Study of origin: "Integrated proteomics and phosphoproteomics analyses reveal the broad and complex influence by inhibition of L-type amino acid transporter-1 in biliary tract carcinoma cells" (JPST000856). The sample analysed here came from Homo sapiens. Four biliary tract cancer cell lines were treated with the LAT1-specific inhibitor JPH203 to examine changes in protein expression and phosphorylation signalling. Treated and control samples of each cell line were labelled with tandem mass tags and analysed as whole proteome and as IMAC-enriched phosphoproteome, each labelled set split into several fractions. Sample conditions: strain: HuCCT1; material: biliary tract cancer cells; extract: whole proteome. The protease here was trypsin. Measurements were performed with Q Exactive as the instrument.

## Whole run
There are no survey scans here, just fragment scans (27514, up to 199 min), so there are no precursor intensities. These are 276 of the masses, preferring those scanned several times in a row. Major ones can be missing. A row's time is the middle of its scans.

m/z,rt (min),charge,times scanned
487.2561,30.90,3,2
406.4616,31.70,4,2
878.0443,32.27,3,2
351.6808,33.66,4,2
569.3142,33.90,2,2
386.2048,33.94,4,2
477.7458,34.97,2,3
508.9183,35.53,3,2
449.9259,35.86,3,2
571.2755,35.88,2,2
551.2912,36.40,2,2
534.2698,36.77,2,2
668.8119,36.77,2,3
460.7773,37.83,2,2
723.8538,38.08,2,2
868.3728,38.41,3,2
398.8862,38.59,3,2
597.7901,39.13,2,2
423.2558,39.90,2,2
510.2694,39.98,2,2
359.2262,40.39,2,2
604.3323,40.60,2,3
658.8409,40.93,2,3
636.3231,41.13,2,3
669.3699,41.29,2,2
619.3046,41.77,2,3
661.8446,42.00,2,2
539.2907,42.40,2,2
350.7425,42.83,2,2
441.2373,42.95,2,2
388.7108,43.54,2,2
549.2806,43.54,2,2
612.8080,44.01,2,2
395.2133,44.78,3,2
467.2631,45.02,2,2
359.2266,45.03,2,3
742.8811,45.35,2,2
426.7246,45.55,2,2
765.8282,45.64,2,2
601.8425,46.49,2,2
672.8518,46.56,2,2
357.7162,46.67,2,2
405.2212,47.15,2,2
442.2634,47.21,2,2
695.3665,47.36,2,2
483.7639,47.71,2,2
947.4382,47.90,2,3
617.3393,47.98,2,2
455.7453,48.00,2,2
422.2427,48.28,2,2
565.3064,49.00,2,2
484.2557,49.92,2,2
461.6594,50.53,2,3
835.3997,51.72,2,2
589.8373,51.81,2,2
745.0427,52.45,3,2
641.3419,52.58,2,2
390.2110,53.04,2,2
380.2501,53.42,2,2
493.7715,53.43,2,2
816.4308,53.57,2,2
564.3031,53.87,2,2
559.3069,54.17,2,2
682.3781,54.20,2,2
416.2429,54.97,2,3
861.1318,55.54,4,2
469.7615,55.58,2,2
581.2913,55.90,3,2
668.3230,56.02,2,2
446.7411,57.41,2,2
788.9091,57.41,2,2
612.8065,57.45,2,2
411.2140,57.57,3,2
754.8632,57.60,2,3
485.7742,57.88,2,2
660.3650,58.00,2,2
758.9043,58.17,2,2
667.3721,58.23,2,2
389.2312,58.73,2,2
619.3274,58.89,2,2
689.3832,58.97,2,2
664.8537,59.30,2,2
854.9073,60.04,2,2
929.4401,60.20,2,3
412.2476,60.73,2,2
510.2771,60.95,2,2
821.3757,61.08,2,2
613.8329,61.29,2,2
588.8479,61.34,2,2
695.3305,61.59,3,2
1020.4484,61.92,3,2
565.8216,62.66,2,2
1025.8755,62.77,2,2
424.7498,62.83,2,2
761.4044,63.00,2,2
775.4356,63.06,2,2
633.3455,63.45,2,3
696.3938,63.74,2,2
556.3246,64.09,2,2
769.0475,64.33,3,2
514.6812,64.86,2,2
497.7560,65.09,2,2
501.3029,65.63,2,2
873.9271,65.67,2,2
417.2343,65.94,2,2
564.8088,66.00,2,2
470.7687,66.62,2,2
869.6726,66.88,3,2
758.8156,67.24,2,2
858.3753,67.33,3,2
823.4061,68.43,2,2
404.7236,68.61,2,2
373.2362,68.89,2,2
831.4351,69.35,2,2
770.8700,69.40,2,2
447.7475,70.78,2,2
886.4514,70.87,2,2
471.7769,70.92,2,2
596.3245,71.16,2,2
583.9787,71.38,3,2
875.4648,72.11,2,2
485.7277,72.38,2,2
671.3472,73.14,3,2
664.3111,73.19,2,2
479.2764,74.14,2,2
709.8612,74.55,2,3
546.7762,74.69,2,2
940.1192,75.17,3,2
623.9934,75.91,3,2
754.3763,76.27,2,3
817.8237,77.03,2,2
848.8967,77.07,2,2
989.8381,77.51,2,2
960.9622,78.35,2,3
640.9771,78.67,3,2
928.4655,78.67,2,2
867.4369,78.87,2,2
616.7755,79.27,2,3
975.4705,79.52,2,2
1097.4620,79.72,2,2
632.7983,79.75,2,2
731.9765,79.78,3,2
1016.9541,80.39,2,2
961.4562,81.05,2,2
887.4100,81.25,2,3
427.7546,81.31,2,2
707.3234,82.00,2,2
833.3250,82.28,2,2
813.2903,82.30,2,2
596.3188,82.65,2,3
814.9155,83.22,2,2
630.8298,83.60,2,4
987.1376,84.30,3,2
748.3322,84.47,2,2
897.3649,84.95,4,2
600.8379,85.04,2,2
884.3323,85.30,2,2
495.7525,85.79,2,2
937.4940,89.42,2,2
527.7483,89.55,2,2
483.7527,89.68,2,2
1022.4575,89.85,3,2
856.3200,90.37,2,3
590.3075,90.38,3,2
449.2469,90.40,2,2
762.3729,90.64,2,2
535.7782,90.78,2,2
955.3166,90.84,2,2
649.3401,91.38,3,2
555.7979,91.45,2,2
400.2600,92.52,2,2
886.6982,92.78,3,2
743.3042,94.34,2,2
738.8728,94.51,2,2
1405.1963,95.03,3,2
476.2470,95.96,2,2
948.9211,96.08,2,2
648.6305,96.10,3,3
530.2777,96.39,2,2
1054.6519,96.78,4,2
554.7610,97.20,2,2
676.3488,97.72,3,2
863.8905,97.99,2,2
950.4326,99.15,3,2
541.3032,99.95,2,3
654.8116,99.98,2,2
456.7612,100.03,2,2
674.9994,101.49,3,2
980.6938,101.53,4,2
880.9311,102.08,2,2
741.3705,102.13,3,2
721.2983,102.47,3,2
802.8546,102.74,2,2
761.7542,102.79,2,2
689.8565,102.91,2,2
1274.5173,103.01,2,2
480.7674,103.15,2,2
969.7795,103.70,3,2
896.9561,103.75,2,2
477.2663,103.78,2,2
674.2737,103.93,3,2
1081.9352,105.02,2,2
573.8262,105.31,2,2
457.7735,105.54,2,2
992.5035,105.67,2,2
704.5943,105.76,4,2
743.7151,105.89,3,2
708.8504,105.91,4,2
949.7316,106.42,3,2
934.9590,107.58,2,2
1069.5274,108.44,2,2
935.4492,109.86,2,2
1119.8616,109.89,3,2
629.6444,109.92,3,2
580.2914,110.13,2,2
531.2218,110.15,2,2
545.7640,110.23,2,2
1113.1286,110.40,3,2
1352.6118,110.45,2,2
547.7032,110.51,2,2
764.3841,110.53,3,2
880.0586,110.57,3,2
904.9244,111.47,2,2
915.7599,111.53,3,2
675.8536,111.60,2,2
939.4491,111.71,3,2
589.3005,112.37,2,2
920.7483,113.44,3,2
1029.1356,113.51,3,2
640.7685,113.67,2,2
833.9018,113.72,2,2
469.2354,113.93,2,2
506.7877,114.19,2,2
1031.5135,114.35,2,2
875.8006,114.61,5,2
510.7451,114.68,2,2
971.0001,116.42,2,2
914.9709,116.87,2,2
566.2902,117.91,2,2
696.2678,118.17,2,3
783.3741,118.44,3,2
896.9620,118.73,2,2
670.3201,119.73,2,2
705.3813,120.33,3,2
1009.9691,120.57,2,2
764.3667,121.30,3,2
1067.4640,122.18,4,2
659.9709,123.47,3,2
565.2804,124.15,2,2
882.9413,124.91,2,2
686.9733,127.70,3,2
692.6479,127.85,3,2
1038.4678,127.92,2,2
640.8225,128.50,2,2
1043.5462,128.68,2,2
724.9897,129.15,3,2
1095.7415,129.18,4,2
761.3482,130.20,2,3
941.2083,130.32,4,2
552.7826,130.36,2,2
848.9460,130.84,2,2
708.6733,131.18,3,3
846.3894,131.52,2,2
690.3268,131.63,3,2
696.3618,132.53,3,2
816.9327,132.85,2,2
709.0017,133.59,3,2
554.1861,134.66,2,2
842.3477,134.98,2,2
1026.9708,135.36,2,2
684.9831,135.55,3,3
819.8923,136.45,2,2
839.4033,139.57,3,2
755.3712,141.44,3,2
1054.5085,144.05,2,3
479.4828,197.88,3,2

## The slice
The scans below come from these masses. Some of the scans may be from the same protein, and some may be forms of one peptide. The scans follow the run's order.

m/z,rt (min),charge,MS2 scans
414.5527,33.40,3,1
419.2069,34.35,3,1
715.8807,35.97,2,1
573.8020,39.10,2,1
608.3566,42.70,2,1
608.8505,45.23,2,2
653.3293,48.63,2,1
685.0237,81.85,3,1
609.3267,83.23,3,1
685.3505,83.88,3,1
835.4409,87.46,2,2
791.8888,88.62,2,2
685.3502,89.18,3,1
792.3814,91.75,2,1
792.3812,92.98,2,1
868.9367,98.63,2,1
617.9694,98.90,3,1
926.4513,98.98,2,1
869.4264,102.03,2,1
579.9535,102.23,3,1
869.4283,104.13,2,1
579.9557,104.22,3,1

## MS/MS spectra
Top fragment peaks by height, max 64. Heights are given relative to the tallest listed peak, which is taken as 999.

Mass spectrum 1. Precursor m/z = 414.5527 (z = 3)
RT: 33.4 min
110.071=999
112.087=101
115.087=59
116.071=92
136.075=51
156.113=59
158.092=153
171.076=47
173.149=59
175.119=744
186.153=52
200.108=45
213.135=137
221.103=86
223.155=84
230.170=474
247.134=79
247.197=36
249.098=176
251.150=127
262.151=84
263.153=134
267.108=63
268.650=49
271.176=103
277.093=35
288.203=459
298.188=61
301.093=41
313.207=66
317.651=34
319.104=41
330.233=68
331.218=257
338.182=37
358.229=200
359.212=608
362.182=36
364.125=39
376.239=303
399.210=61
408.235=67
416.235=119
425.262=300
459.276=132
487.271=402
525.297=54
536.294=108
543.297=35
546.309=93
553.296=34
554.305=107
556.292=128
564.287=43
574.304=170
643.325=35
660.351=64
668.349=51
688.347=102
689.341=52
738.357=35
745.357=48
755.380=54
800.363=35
Peak assignments:
ion	m/z
y(1)	175.119
y(2)	288.203
y(3)	425.262
y(3)++	213.135
y(4)	554.305
y(5)	668.349
y(6)	755.380
b(1)	358.229
b(2)	487.271
b(3)	574.304
b(4)	688.347
y(1)-NH3	158.092
y(2)-NH3	271.176
y(3)-NH3	408.235
y(4)-H2O	536.294
y(4)-H2O++	268.650
y(6)-NH3	738.357
b(3)-H2O	556.292
b(5)-NH3	800.363
a(1)	330.233
a(2)	459.276
a(3)	546.309
a(4)	660.351
HL-CO internal	223.155
EH-H2O internal	249.098
HL internal	251.150
EH internal	267.108
immonium H	110.071
immonium R-NH3	112.087
cleaved tag	230.170
Match: (tmt)-QQ(deam)SNEHLR (55%); (tmt)-Q(deam)QSNEHLR (45%)

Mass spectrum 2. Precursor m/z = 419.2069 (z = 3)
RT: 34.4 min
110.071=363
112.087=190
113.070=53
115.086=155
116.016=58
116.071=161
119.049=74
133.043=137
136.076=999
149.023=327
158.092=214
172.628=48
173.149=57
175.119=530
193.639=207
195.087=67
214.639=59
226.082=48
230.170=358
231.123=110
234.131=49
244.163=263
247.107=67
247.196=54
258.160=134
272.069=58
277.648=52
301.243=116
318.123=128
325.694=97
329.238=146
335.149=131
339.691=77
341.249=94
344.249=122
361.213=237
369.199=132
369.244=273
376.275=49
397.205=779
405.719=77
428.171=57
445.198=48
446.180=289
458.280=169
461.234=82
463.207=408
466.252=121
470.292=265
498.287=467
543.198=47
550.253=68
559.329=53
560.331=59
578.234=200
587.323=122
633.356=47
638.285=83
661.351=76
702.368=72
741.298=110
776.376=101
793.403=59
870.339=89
Peak assignments:
ion	m/z
y(1)	175.119
y(2)	335.149
y(3)	463.207
y(4)	578.234
y(5)	741.298
y(6)	870.339
b(1)++	193.639
b(2)++	258.160
b(3)++	339.691
b(4)	793.403
b(4)++	397.205
b(5)++	461.234
y(1)-NH3	158.092
y(2)-NH3	318.123
y(3)-H2O	445.198
y(3)-NH3	446.180
b(2)-NH3	498.287
b(3)-NH3	661.351
b(4)-NH3	776.376
immonium R-NH3	112.087
immonium C(cam)	133.043
immonium Y	136.076
cleaved tag	230.170
Match: (tmt)-REYDQC(cam)R (99%)

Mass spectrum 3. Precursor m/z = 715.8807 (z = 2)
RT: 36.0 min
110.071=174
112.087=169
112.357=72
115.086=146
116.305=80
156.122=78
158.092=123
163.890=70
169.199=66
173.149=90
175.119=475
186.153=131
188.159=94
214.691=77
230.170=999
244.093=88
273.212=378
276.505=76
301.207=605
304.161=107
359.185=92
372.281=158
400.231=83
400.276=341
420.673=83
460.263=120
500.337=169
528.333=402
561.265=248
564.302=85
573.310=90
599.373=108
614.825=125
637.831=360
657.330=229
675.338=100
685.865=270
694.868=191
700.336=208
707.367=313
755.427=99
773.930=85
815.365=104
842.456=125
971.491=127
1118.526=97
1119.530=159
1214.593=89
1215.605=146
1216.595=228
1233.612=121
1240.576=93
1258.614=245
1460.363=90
Peak assignments:
ion	m/z
y(1)	175.119
y(2)	304.161
y(3)	460.263
y(5)++	359.185
b(1)	301.207
b(2)	400.276
b(3)	528.333
b(4)	599.373
b(6)	842.456
b(7)	971.491
b(8)++	564.302
y(1)-NH3	158.092
y(5)-NH3	700.336
y(6)-NH3	815.365
a(1)	273.212
a(2)	372.281
a(3)	500.337
precursor-NH3++	707.367
DQ internal	244.093
immonium R-NH3	112.087
cleaved tag	230.170
Match: (tmt)-AVQADQERER (99%)

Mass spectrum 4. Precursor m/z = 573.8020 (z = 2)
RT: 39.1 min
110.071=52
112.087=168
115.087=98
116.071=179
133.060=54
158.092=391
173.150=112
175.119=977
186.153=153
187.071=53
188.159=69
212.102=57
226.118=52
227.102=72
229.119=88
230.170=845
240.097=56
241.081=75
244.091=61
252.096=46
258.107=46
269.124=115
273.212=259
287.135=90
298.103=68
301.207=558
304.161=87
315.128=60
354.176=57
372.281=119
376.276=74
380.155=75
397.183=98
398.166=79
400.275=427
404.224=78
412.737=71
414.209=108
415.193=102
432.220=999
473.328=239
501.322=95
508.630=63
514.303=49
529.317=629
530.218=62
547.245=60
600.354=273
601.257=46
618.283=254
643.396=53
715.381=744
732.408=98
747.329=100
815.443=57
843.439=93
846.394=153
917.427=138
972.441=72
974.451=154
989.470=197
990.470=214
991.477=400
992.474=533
Compared with scan 3, this peptide measures about 284.16 Da lighter. Recurring here: that scan's b(1), b(2), y(1) and y(2).
Peak assignments:
ion	m/z
y(1)	175.119
y(2)	304.161
y(3)	432.220
y(4)	547.245
y(5)	618.283
y(6)	747.329
y(7)	846.394
b(1)	301.207
b(2)	400.275
b(3)	529.317
b(4)	600.354
b(5)	715.381
b(6)	843.439
y(1)-NH3	158.092
y(2)-NH3	287.135
y(3)-H2O	414.209
y(3)-NH3	415.193
y(4)-NH3	530.218
y(5)-NH3	601.257
a(1)	273.212
a(2)	372.281
a(3)	501.322
a(6)	815.443
AD internal	187.071
VQ(deam) internal	229.119
QE-H2O internal	240.097
DQ internal	244.091
QE internal	258.107
ADQ internal	315.128
immonium R-NH3	112.087
cleaved tag	230.170
Match: (tmt)-AVQ(deam)ADQER (99%)

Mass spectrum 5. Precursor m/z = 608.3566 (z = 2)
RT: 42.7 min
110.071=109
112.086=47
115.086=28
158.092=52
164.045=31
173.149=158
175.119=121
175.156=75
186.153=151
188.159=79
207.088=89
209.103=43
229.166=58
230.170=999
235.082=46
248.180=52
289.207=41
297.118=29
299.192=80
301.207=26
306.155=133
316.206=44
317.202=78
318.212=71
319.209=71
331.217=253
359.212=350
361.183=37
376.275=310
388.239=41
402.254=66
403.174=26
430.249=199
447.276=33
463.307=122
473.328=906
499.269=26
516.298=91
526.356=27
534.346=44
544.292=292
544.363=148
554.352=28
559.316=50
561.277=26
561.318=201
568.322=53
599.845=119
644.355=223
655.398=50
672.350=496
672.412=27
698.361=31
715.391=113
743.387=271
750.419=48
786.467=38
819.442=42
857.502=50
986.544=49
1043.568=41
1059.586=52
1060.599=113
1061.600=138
Peak assignments:
ion	m/z
y(1)	376.275
y(2)	473.328
y(3)	544.363
y(5)	786.467
y(6)	857.502
b(1)	359.212
b(2)	430.249
b(3)	544.292
b(4)	672.350
b(5)	743.387
y(3)-H2O	526.356
y(4)-NH3	655.398
a(1)	331.217
a(2)	402.254
a(3)	516.298
a(4)	644.355
a(5)	715.391
precursor-NH3++	599.845
cleaved tag	230.170
Match: (tmt)-EANQAPK(tmt) (99%)

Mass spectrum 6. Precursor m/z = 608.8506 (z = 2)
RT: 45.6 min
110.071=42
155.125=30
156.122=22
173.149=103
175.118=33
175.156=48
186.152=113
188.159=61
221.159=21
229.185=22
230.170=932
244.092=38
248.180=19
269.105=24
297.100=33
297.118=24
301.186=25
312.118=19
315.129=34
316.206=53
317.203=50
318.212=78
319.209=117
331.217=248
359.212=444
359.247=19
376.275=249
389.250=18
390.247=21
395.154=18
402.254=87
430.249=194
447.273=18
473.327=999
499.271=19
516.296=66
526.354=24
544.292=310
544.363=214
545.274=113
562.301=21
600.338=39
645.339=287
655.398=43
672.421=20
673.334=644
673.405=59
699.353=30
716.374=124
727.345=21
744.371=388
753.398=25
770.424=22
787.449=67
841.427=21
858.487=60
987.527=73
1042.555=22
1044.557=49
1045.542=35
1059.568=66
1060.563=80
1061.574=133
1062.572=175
Compared with scan 5, this peptide measures about 0.99 Da heavier. Shared peaks include scan 5's b(1), b(2), b(3), y(1), y(2) and y(3). Moved by the same mass: that scan's b(4) to 673.334, b(5) to 744.371, y(5) to 787.449, y(6) to 858.487.
Peak assignments:
ion	m/z
y(1)	376.275
y(2)	473.327
y(3)	544.363
y(4)	673.405
y(5)	787.449
y(6)	858.487
b(1)	359.212
b(2)	430.249
b(3)	544.292
b(4)	673.334
b(5)	744.371
b(6)	841.427
y(1)-NH3	359.247
y(3)-H2O	526.354
y(4)-H2O	655.398
y(5)-NH3	770.424
b(5)-NH3	727.345
a(1)	331.217
a(2)	402.254
a(3)	516.296
a(4)	645.339
a(5)	716.374
precursor-NH3++	600.338
NQ(deam) internal	244.092
ANQ(deam) internal	315.129
cleaved tag	230.170
Match: (tmt)-EANQ(deam)APK(tmt) (90%); (tmt)-EAN(deam)QAPK(tmt) (10%)

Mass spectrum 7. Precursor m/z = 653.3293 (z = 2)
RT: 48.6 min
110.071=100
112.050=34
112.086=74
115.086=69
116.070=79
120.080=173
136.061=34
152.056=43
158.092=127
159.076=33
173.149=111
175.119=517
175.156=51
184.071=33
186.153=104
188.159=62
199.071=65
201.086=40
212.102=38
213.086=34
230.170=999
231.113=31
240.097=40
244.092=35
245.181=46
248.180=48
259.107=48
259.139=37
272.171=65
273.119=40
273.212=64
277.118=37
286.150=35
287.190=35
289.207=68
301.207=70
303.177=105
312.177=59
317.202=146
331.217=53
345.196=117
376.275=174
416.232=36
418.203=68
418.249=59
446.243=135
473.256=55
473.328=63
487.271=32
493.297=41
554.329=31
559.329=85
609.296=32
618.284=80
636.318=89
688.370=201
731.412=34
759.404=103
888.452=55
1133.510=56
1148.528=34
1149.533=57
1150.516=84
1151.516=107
Peak assignments:
ion	m/z
y(1)	175.119
y(3)	418.203
y(5)	618.284
b(1)	317.202
b(2)	446.243
b(3)	559.329
b(4)	688.370
b(5)	759.404
b(6)	888.452
y(1)-NH3	158.092
y(2)-NH3	273.119
a(1)	289.207
a(2)	418.249
a(5)	731.412
immonium R-NH3	112.086
cleaved tag	230.170
Match: (tmt)-SEIQ(deam)AEQDR (99%)

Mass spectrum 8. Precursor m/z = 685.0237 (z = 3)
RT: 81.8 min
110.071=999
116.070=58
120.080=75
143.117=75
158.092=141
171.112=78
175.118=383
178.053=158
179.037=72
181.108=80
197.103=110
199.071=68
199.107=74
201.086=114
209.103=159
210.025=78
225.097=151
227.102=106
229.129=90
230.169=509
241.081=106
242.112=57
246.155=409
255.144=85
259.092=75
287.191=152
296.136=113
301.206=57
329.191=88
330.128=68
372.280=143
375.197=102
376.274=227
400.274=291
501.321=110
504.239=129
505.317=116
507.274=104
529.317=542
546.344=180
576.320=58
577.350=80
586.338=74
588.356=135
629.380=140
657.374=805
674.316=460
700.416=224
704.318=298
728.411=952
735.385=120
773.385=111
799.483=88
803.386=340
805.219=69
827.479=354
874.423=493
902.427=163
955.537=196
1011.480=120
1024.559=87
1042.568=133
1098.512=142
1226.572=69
Peak assignments:
ion	m/z
y(1)	175.118
y(2)	246.155
y(3)	375.197
y(4)	504.239
y(6)	704.318
y(7)	803.386
y(8)	874.423
y(9)	1011.480
y(10)	1098.512
y(11)	1226.572
b(1)	287.191
b(2)	400.274
b(3)	529.317
b(4)	657.374
b(5)	728.411
b(6)	827.479
b(7)	955.537
b(8)	1042.568
y(1)-NH3	158.092
y(2)-NH3	229.129
b(8)-H2O	1024.559
a(2)	372.280
a(3)	501.321
a(4)	629.380
a(5)	700.416
a(6)	799.483
AV-CO internal	143.117
AV internal	171.112
HA-CO internal	181.108
SH-CO internal	197.103
AE internal	201.086
HA internal	209.103
SH internal	225.097
EE-H2O internal	241.081
EE internal	259.092
SHA internal	296.136
AEE internal	330.128
immonium H	110.071
cleaved tag	230.169
Match: (tmt)-GIEQAVQSHAVAEEEAR (99%)

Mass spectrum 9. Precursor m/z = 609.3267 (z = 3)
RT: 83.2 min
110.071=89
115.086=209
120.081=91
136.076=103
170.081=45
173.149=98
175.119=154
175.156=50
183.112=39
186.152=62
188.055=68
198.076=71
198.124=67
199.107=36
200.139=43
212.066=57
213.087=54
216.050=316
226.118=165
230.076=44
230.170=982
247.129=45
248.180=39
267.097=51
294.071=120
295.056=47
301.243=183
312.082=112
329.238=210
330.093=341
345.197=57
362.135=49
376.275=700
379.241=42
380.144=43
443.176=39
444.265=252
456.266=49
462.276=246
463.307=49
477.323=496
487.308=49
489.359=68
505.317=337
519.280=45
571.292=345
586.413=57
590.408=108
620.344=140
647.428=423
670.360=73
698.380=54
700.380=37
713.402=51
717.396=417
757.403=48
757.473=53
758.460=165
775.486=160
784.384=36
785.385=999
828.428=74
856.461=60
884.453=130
Peak assignments: no assignments
Match: no reliable match

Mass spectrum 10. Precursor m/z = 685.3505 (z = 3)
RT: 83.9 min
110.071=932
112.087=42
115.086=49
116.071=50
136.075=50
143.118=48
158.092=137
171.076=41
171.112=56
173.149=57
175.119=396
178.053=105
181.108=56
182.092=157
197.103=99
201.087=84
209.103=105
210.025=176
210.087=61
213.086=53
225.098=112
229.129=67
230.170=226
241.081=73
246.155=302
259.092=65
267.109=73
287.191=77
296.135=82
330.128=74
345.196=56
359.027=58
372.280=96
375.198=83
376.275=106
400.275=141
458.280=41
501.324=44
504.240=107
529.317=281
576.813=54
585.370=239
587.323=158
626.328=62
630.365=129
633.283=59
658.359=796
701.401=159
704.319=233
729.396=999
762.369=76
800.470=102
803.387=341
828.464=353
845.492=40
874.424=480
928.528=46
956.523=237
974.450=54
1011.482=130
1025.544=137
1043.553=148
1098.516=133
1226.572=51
Compared with scan 8, the neutral mass is about 0.98 Da heavier. The peaks in common include scan 8's y(3), y(4), y(6), y(7), y(8), y(9), y(10) and y(11). Moved by the same mass: that scan's b(4) to 658.359, b(5) to 729.396, b(6) to 828.464, b(7) to 956.523, b(8) to 1043.553.
Peak assignments:
ion	m/z
y(1)	175.119
y(2)	246.155
y(3)	375.198
y(4)	504.240
y(5)	633.283
y(6)	704.319
y(7)	803.387
y(8)	874.424
y(9)	1011.482
y(10)	1098.516
y(11)	1226.572
b(1)	287.191
b(2)	400.275
b(3)	529.317
b(4)	658.359
b(5)	729.396
b(6)	828.464
b(7)	956.523
b(8)	1043.553
b(10)++	626.328
y(1)-NH3	158.092
y(2)-NH3	229.129
b(8)-H2O	1025.544
a(2)	372.280
a(3)	501.324
a(4)	630.365
a(5)	701.401
a(6)	800.470
a(7)	928.528
AV-CO internal	143.118
AV internal	171.112
HA-CO internal	181.108
SH-CO internal	197.103
Q(deam)A internal	201.087
HA internal	209.103
SH internal	225.098
EQ(deam)-H2O internal	241.081
EQ(deam) internal	259.092
SHA internal	296.135
EQ(deam)A internal	330.128
immonium H	110.071
immonium R-NH3	112.087
cleaved tag	230.170
Match: (tmt)-GIEQ(deam)AVQSHAVAEEEAR (99%)

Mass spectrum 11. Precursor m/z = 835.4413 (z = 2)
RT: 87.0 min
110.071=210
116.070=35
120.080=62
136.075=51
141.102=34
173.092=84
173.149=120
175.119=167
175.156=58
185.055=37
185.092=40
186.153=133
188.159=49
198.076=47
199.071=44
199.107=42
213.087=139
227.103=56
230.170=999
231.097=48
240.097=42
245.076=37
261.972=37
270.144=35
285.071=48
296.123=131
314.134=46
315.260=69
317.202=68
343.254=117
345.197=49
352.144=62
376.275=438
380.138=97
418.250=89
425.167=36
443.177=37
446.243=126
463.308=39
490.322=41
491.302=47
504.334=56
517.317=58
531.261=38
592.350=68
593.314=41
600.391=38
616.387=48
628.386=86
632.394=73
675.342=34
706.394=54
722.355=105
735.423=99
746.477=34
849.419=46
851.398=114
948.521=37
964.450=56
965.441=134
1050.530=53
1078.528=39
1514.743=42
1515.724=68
Peak assignments:
ion	m/z
y(1)	376.275
y(3)	592.350
y(6)	948.521
b(1)	317.202
b(2)	446.243
b(3)	593.314
b(4)	722.355
b(5)	851.398
b(6)	965.441
b(7)	1078.528
a(2)	418.250
a(7)	1050.530
immonium F	120.080
cleaved tag	230.170
Match: (tmt)-SEFEQ(deam)NLSEK(tmt) (95%)

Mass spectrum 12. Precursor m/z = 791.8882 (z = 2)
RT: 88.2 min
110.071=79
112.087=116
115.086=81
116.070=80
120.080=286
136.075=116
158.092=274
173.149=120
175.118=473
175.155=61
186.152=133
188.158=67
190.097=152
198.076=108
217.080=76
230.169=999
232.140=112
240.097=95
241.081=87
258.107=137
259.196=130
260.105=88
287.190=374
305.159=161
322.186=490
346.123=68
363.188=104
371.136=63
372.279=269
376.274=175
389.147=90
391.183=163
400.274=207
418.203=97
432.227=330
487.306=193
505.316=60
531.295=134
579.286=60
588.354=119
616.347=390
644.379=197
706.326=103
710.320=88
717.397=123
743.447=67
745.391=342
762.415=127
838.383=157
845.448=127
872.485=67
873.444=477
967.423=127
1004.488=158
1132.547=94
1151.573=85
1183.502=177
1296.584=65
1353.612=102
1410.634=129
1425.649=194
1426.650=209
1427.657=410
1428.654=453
Peak assignments:
ion	m/z
y(1)	175.118
y(2)	322.186
y(4)	579.286
y(5)	710.320
y(6)	838.383
y(7)	967.423
y(9)	1183.502
y(10)	1296.584
b(1)	287.190
b(2)	400.274
b(3)	487.306
b(4)	616.347
b(5)	745.391
b(6)	873.444
b(7)	1004.488
b(8)	1132.547
y(1)-NH3	158.092
y(2)-NH3	305.159
a(1)	259.196
a(2)	372.279
a(4)	588.354
a(5)	717.397
a(6)	845.448
SQ(deam) internal	217.080
EQ-H2O internal	240.097
EQ internal	258.107
QM internal	260.105
SQ(deam)E internal	346.123
EQM-H2O internal	371.136
EQM internal	389.147
immonium R-NH3	112.087
immonium F	120.080
cleaved tag	230.169
Match: (tmt)-GISQ(deam)EQMQEFR (99%)

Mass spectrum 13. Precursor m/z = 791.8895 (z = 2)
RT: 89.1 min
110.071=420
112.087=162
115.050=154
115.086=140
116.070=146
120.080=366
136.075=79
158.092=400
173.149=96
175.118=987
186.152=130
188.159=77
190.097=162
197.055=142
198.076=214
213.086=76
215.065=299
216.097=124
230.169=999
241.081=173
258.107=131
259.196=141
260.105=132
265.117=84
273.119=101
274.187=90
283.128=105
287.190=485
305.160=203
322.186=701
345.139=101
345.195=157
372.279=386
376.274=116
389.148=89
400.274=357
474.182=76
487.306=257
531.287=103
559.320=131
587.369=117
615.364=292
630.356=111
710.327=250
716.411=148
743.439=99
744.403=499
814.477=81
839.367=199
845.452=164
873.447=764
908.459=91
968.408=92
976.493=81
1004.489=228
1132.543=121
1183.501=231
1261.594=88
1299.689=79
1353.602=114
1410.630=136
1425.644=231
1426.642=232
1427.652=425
Same precursor as scan 12. A modification may sit on another residue here, which would move the fragments between the two sites. Recurring here: that scan's b(3), b(6), b(7), b(8), y(1), y(2), y(5) and y(9).
Peak assignments:
ion	m/z
y(1)	175.118
y(2)	322.186
y(5)	710.327
y(6)	839.367
y(7)	968.408
y(9)	1183.501
b(1)	287.190
b(2)	400.274
b(3)	487.306
b(4)	615.364
b(5)	744.403
b(6)	873.447
b(7)	1004.489
b(8)	1132.543
b(9)	1261.594
y(1)-NH3	158.092
y(2)-NH3	305.160
a(1)	259.196
a(2)	372.279
a(4)	587.369
a(5)	716.411
a(6)	845.452
a(7)	976.493
SQ internal	216.097
QE internal	258.107
MQ internal	260.105
SQE internal	345.139
Q(deam)MQ internal	389.148
SQEQ(deam) internal	474.182
immonium R-NH3	112.087
immonium F	120.080
cleaved tag	230.169
Match: (tmt)-GISQEQ(deam)MQEFR (99%)

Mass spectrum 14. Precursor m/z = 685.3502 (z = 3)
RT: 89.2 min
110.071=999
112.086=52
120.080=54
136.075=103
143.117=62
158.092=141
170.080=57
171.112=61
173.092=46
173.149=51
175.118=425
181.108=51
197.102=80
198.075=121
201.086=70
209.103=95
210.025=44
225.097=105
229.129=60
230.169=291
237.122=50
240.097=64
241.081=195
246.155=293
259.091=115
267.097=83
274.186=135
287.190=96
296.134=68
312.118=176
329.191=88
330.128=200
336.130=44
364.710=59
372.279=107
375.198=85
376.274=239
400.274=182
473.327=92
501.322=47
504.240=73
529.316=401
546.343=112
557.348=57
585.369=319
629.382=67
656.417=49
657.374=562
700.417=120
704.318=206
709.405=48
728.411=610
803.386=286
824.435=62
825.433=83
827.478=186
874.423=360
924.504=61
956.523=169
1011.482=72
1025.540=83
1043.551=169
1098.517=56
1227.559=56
The same precursor as scan 10, but 5 min later. A modification may sit on another residue here, which would move the fragments between the two sites. Shared peaks include scan 10's y(2), y(3), y(4), y(6), y(7), y(8), y(9) and y(10).
Peak assignments:
ion	m/z
y(1)	175.118
y(2)	246.155
y(3)	375.198
y(4)	504.240
y(6)	704.318
y(7)	803.386
y(8)	874.423
y(9)	1011.482
y(10)	1098.517
y(11)	1227.559
b(1)	287.190
b(2)	400.274
b(3)	529.316
b(4)	657.374
b(5)	728.411
b(6)	827.478
b(7)	956.523
b(8)	1043.551
y(1)-NH3	158.092
y(2)-NH3	229.129
b(8)-H2O	1025.540
a(2)	372.279
a(3)	501.322
a(4)	629.382
a(5)	700.417
AV-CO internal	143.117
AV internal	171.112
AE-CO internal	173.092
HA-CO internal	181.108
SH-CO internal	197.102
AE internal	201.086
HA internal	209.103
SH internal	225.097
EE-H2O internal	241.081
EE internal	259.091
SHA internal	296.134
AEE-H2O internal	312.118
AEE internal	330.128
immonium H	110.071
immonium R-NH3	112.086
cleaved tag	230.169
Match: (tmt)-GIEQAVQ(deam)SHAVAEEEAR (99%)

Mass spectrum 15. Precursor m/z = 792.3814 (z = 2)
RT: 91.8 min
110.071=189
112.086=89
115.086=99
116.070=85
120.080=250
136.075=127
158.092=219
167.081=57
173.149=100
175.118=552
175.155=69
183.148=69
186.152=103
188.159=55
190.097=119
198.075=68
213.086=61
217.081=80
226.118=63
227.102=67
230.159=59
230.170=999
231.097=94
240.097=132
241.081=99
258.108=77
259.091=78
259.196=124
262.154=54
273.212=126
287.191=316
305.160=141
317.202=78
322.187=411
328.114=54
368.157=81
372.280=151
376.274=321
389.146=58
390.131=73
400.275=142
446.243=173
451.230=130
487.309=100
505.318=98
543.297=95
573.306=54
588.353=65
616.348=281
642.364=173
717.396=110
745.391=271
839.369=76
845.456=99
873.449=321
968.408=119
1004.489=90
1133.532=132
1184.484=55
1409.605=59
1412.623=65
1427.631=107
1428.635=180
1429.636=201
Relative to scan 13, this peptide measures about 0.98 Da heavier. Shared peaks include scan 13's b(2), b(3), b(6), b(7), y(1), y(2), y(6) and y(7). Shifted by that mass: scan 13's b(4) to 616.348, b(5) to 745.391, b(8) to 1133.532, y(9) to 1184.484.
Peak assignments:
ion	m/z
y(1)	175.118
y(2)	322.187
y(3)	451.230
y(6)	839.369
y(7)	968.408
y(9)	1184.484
b(1)	287.191
b(2)	400.275
b(3)	487.309
b(4)	616.348
b(5)	745.391
b(6)	873.449
b(7)	1004.489
b(8)	1133.532
y(1)-NH3	158.092
y(2)-NH3	305.160
a(1)	259.196
a(2)	372.280
a(4)	588.353
a(5)	717.396
a(6)	845.456
SQ(deam) internal	217.081
Q(deam)E-CO internal	231.097
EQ-H2O internal	240.097
Q(deam)E-H2O internal	241.081
EQ internal	258.108
Q(deam)E internal	259.091
EQM internal	389.146
MQ(deam)E internal	390.131
immonium R-NH3	112.086
immonium F	120.080
cleaved tag	230.170
Match: (tmt)-GISQ(deam)EQMQ(deam)EFR (99%)

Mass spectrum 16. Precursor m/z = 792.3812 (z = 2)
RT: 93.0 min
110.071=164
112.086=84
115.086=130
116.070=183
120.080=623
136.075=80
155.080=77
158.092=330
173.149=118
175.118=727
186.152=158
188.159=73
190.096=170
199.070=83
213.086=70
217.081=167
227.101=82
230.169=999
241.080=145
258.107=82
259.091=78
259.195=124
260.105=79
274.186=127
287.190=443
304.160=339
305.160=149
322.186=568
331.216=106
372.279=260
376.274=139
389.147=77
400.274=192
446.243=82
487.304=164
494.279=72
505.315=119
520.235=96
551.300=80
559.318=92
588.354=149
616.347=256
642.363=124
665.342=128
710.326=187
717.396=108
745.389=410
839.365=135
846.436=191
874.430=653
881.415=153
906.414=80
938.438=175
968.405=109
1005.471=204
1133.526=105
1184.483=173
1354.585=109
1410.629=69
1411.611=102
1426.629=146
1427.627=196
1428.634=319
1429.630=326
The same precursor as scan 15. A modification may sit on another residue here, which would move the fragments between the two sites. Shared peaks include that scan's b(4), b(5), b(8), y(1), y(2), y(6), y(7) and y(9).
Peak assignments:
ion	m/z
y(1)	175.118
y(2)	322.186
y(5)	710.326
y(6)	839.365
y(7)	968.405
y(9)	1184.483
b(1)	287.190
b(2)	400.274
b(3)	487.304
b(4)	616.347
b(5)	745.389
b(6)	874.430
b(7)	1005.471
b(8)	1133.526
y(1)-NH3	158.092
y(2)-NH3	305.160
a(1)	259.195
a(2)	372.279
a(4)	588.354
a(5)	717.396
a(6)	846.436
SQ(deam)-H2O internal	199.070
SQ(deam) internal	217.081
Q(deam)E-H2O internal	241.080
QE internal	258.107
Q(deam)E internal	259.091
MQ internal	260.105
Q(deam)MQ internal	389.147
immonium R-NH3	112.086
immonium F	120.080
cleaved tag	230.169
Match: (tmt)-GISQ(deam)EQ(deam)MQEFR (99%)

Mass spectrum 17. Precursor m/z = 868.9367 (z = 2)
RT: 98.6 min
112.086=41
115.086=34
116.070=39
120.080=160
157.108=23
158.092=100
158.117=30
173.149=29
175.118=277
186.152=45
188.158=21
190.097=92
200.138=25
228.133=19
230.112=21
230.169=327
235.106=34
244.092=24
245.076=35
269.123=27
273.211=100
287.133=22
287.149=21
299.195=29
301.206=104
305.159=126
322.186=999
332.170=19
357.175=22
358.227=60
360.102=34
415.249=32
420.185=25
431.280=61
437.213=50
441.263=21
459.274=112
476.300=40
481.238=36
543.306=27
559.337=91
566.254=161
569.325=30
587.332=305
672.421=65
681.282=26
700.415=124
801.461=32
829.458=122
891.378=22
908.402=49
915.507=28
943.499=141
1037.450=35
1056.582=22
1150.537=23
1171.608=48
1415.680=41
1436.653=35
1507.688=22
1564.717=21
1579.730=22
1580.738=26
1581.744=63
Peak assignments:
ion	m/z
y(1)	175.118
y(2)	322.186
y(3)	437.213
y(4)	566.254
y(5)	681.282
y(7)	908.402
y(8)	1037.450
y(9)	1150.537
y(12)	1436.653
b(1)	301.206
b(2)	358.227
b(3)	459.274
b(4)	587.332
b(5)	700.415
b(6)	829.458
b(7)	943.499
b(8)	1056.582
b(9)	1171.608
b(11)	1415.680
y(1)-H2O	157.108
y(1)-NH3	158.092
y(2)-NH3	305.159
y(3)-NH3	420.185
y(7)-NH3	891.378
b(3)-H2O	441.263
b(4)-H2O	569.325
a(1)	273.211
a(3)	431.280
a(4)	559.337
a(5)	672.421
a(6)	801.461
a(7)	915.507
NI-CO internal	200.138
NI internal	228.133
TQ internal	230.112
EN internal	244.092
DE internal	245.076
GTQ-H2O internal	269.123
GTQ internal	287.133
IEN internal	357.175
DED internal	360.102
immonium R-NH3	112.086
immonium F	120.080
cleaved tag	230.169
Match: (tmt)-AGTQIENIDEDFR (99%)

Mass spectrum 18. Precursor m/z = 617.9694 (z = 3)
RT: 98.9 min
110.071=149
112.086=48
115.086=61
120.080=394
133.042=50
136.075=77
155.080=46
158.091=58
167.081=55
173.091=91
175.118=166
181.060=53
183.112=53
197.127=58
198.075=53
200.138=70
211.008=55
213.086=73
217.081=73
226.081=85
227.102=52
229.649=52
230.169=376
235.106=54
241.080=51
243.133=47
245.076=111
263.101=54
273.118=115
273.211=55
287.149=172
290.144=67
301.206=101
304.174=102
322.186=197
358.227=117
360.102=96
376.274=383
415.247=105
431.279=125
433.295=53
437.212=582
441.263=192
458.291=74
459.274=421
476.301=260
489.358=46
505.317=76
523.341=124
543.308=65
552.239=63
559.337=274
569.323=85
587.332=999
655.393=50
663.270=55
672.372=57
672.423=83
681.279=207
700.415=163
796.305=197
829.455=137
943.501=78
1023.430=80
Relative to scan 17, this peptide measures about 115.03 Da heavier. Recurring here: that scan's b(1), b(2), b(3), b(4), b(5), b(6) and b(7). Shifted by that mass: that scan's y(1) to 290.144 (y(2) here), y(2) to 437.212 (y(3) here), y(3) to 552.239 (y(4) here), y(4) to 681.279 (y(5) here), y(5) to 796.305 (y(6) here).
Peak assignments:
ion	m/z
y(2)	290.144
y(3)	437.212
y(4)	552.239
y(5)	681.279
y(6)	796.305
y(8)	1023.430
b(1)	301.206
b(2)	358.227
b(3)	459.274
b(4)	587.332
b(5)	700.415
b(6)	829.455
b(7)	943.501
y(2)-NH3	273.118
y(5)-H2O	663.270
b(3)-H2O	441.263
b(4)-H2O	569.323
a(1)	273.211
a(3)	431.279
a(4)	559.337
a(5)	672.423
DE-CO internal	217.081
DF-CO internal	235.106
IE internal	243.133
DE internal	245.076
DF internal	263.101
FR internal	304.174
DED internal	360.102
immonium R-NH3	112.086
immonium F	120.080
cleaved tag	230.169
Match: (tmt)-AGTQIENIDEDFRD (99%)

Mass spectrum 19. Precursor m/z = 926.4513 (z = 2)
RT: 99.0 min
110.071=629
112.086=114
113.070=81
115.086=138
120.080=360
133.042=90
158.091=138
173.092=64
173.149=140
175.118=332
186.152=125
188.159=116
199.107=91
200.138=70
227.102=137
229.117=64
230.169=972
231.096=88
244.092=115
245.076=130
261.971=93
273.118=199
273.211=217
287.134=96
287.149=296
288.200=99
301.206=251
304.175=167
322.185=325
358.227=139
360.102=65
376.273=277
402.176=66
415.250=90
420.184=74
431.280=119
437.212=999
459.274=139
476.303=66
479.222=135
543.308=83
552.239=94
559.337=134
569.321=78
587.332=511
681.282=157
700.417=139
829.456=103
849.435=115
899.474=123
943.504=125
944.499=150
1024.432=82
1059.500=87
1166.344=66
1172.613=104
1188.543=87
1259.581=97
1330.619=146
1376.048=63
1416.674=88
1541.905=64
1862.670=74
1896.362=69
Same neutral mass as scan 18, at another charge and at about the same time. Recurring here: that scan's b(3), b(4), b(5), b(6), b(7), y(3), y(4) and y(5).
Peak assignments:
ion	m/z
y(3)	437.212
y(4)	552.239
y(5)	681.282
b(1)	301.206
b(2)	358.227
b(3)	459.274
b(4)	587.332
b(5)	700.417
b(6)	829.456
b(7)	943.504
y(2)-NH3	273.118
y(3)-NH3	420.184
b(4)-H2O	569.321
a(1)	273.211
a(3)	431.280
a(4)	559.337
GTQ internal	287.134
DED internal	360.102
immonium R-NH3	112.086
immonium F	120.080
cleaved tag	230.169
b(7) M+1	944.499
Match: (tmt)-AGTQIENIDEDFRD (99%)

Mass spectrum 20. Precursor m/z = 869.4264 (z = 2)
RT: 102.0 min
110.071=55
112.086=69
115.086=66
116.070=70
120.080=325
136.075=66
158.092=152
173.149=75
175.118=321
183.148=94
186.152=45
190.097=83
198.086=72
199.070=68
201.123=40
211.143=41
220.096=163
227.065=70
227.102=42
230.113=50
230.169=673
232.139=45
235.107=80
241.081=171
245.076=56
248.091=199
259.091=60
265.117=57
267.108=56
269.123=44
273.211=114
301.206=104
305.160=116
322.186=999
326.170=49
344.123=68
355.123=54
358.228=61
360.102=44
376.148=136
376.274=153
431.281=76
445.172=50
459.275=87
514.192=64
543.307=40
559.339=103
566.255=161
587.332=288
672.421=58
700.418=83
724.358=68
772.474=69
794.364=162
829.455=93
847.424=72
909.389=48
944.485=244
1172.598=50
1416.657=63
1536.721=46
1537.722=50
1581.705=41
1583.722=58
Compared with scan 17, the neutral mass is about 0.98 Da heavier. Shared peaks include that scan's b(2), b(3), b(4), b(5), b(6), y(1), y(2) and y(4). Moved by the same mass: that scan's b(7) to 944.485, b(9) to 1172.598, b(11) to 1416.657, y(7) to 909.389.
Peak assignments:
ion	m/z
y(1)	175.118
y(2)	322.186
y(4)	566.255
y(6)	794.364
y(7)	909.389
b(1)	301.206
b(2)	358.228
b(3)	459.275
b(4)	587.332
b(5)	700.418
b(6)	829.455
b(7)	944.485
b(9)	1172.598
b(11)	1416.657
y(1)-NH3	158.092
y(2)-NH3	305.160
a(1)	273.211
a(3)	431.281
a(4)	559.339
a(5)	672.421
EN(deam)-H2O internal	227.065
TQ internal	230.113
EN(deam) internal	245.076
DED internal	360.102
immonium R-NH3	112.086
immonium F	120.080
cleaved tag	230.169
Match: (tmt)-AGTQIEN(deam)IDEDFR (99%)

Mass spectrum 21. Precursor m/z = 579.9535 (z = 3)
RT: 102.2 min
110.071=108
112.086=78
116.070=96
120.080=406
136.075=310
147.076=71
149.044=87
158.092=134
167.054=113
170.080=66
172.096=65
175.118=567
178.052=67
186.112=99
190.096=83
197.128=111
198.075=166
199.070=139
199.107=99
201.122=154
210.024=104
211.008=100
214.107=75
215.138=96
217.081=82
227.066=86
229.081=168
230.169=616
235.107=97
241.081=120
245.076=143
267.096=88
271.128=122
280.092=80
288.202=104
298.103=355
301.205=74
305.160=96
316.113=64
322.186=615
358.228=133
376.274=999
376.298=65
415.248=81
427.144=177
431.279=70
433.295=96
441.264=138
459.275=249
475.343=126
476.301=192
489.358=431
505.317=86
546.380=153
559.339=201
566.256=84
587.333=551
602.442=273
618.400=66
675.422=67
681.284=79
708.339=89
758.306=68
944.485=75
Same neutral mass as scan 20, in a different charge state and at about the same time. Shared peaks include scan 20's b(1), b(2), b(3), b(4), b(7), y(1), y(2) and y(4).
Peak assignments:
ion	m/z
y(1)	175.118
y(2)	322.186
y(4)	566.256
y(5)	681.284
b(1)	301.205
b(2)	358.228
b(3)	459.275
b(4)	587.333
b(7)	944.485
y(1)-NH3	158.092
y(2)-NH3	305.160
b(3)-H2O	441.264
a(3)	431.279
a(4)	559.339
immonium R-NH3	112.086
immonium F	120.080
cleaved tag	230.169
Match: (tmt)-AGTQIEN(deam)IDEDFR (95%)

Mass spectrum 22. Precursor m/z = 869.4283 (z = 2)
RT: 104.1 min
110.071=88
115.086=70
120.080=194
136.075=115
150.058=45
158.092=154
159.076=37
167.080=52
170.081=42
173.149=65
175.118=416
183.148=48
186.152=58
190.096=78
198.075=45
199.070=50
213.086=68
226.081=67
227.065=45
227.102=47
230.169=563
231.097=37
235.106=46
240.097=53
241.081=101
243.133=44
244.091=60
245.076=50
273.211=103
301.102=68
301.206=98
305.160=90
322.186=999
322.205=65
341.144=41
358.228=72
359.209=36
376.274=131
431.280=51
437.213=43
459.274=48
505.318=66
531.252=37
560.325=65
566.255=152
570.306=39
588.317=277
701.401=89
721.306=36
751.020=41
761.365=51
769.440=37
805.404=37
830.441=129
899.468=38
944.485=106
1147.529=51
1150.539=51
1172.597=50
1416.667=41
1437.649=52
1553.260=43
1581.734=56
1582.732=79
The same neutral mass as scan 21, in a different charge state, but 2 min later. A modification may sit on another residue here, which would move the fragments between the two sites. Shared peaks include that scan's b(1), b(2), b(3), b(7), y(1), y(2) and y(4).
Peak assignments:
ion	m/z
y(1)	175.118
y(2)	322.186
y(3)	437.213
y(4)	566.255
y(9)	1150.539
y(12)	1437.649
b(1)	301.206
b(2)	358.228
b(3)	459.274
b(4)	588.317
b(5)	701.401
b(6)	830.441
b(7)	944.485
b(9)	1172.597
b(11)	1416.667
y(1)-NH3	158.092
y(2)-NH3	305.160
b(4)-H2O	570.306
a(1)	273.211
a(3)	431.280
a(4)	560.325
GT internal	159.076
TQ(deam)-H2O internal	213.086
EN-H2O internal	226.081
DE-H2O internal	227.065
TQ(deam) internal	231.097
Q(deam)I internal	243.133
EN internal	244.091
DE internal	245.076
immonium F	120.080
cleaved tag	230.169
Match: (tmt)-AGTQ(deam)IENIDEDFR (99%)

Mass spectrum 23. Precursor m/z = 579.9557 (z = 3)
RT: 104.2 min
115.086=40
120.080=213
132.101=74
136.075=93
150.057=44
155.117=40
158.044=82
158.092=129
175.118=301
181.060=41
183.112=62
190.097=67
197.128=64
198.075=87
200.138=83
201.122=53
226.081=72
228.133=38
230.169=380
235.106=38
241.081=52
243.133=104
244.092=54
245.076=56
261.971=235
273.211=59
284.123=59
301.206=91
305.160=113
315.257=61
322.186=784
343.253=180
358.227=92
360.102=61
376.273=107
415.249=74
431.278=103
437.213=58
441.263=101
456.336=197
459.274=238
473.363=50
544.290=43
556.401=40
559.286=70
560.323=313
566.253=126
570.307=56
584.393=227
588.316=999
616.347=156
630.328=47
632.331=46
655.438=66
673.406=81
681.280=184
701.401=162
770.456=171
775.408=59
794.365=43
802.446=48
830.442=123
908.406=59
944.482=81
The same neutral mass as scan 22, in a different charge state and at about the same time. Recurring here: that scan's b(4), b(5), b(6), b(7), y(1), y(2), y(3) and y(4).
Peak assignments:
ion	m/z
y(1)	175.118
y(2)	322.186
y(3)	437.213
y(4)	566.253
y(5)	681.280
y(6)	794.365
y(7)	908.406
b(1)	301.206
b(2)	358.227
b(3)	459.274
b(4)	588.316
b(5)	701.401
b(6)	830.442
b(7)	944.482
y(1)-NH3	158.092
y(2)-NH3	305.160
b(3)-H2O	441.263
b(4)-H2O	570.307
a(1)	273.211
a(3)	431.278
a(4)	560.323
a(5)	673.406
a(6)	802.446
NI-CO internal	200.138
EN-H2O internal	226.081
NI internal	228.133
Q(deam)I internal	243.133
EN internal	244.092
DE internal	245.076
DED internal	360.102
immonium F	120.080
cleaved tag	230.169
Match: (tmt)-AGTQ(deam)IENIDEDFR (99%)

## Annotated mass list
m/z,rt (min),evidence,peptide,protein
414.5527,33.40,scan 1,(tmt)-QQ(deam)SNEHLR (site uncertain),ACTN4
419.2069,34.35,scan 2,(tmt)-REYDQC(cam)R,UBXN1
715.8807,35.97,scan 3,(tmt)-AVQADQERER,LRRC59
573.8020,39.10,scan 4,(tmt)-AVQ(deam)ADQER,LRRC59
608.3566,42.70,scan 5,(tmt)-EANQAPK(tmt),LRRC59
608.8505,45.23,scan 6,(tmt)-EANQ(deam)APK(tmt) (site uncertain),LRRC59
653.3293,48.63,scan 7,(tmt)-SEIQ(deam)AEQDR,IMMT
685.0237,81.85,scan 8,(tmt)-GIEQAVQSHAVAEEEAR,IMMT
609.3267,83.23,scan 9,not assigned,-
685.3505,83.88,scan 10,(tmt)-GIEQ(deam)AVQSHAVAEEEAR,IMMT
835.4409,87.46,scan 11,(tmt)-SEFEQ(deam)NLSEK(tmt),IMMT
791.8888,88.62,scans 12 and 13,(tmt)-GISQEQ(deam)MQEFR,ACTN4
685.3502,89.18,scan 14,(tmt)-GIEQAVQ(deam)SHAVAEEEAR,IMMT
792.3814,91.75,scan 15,(tmt)-GISQ(deam)EQMQ(deam)EFR,ACTN4
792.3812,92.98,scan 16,(tmt)-GISQ(deam)EQ(deam)MQEFR,ACTN4
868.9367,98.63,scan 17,(tmt)-AGTQIENIDEDFR,ACTN4
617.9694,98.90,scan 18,(tmt)-AGTQIENIDEDFRD,ACTN4
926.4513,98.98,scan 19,(tmt)-AGTQIENIDEDFRD,ACTN4
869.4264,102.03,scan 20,(tmt)-AGTQIEN(deam)IDEDFR,ACTN4
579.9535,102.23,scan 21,(tmt)-AGTQIEN(deam)IDEDFR,ACTN4
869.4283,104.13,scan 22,(tmt)-AGTQ(deam)IENIDEDFR,ACTN4
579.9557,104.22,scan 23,(tmt)-AGTQ(deam)IENIDEDFR,ACTN4

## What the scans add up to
- Scans 1, 12, 13, 15, 16, 17, 18, 19, 20, 21, 22 and 23: 4 peptides of Alpha-actinin-4 (ACTN4, O43707). These scans cover residues 67-80, 644-651 and 761-771 of its 911 residues.
- Scans 3, 4, 5 and 6: 3 peptides of Leucine-rich repeat-containing protein 59 (LRRC59, Q96AG4). These scans cover residues 150-159 and 220-226 of its 307 residues.
- Scans 7, 8, 10, 11 and 14: 3 peptides of MICOS complex subunit MIC60 (IMMT, Q16891). These scans cover residues 458-466, 507-516 and 548-564 of its 758 residues.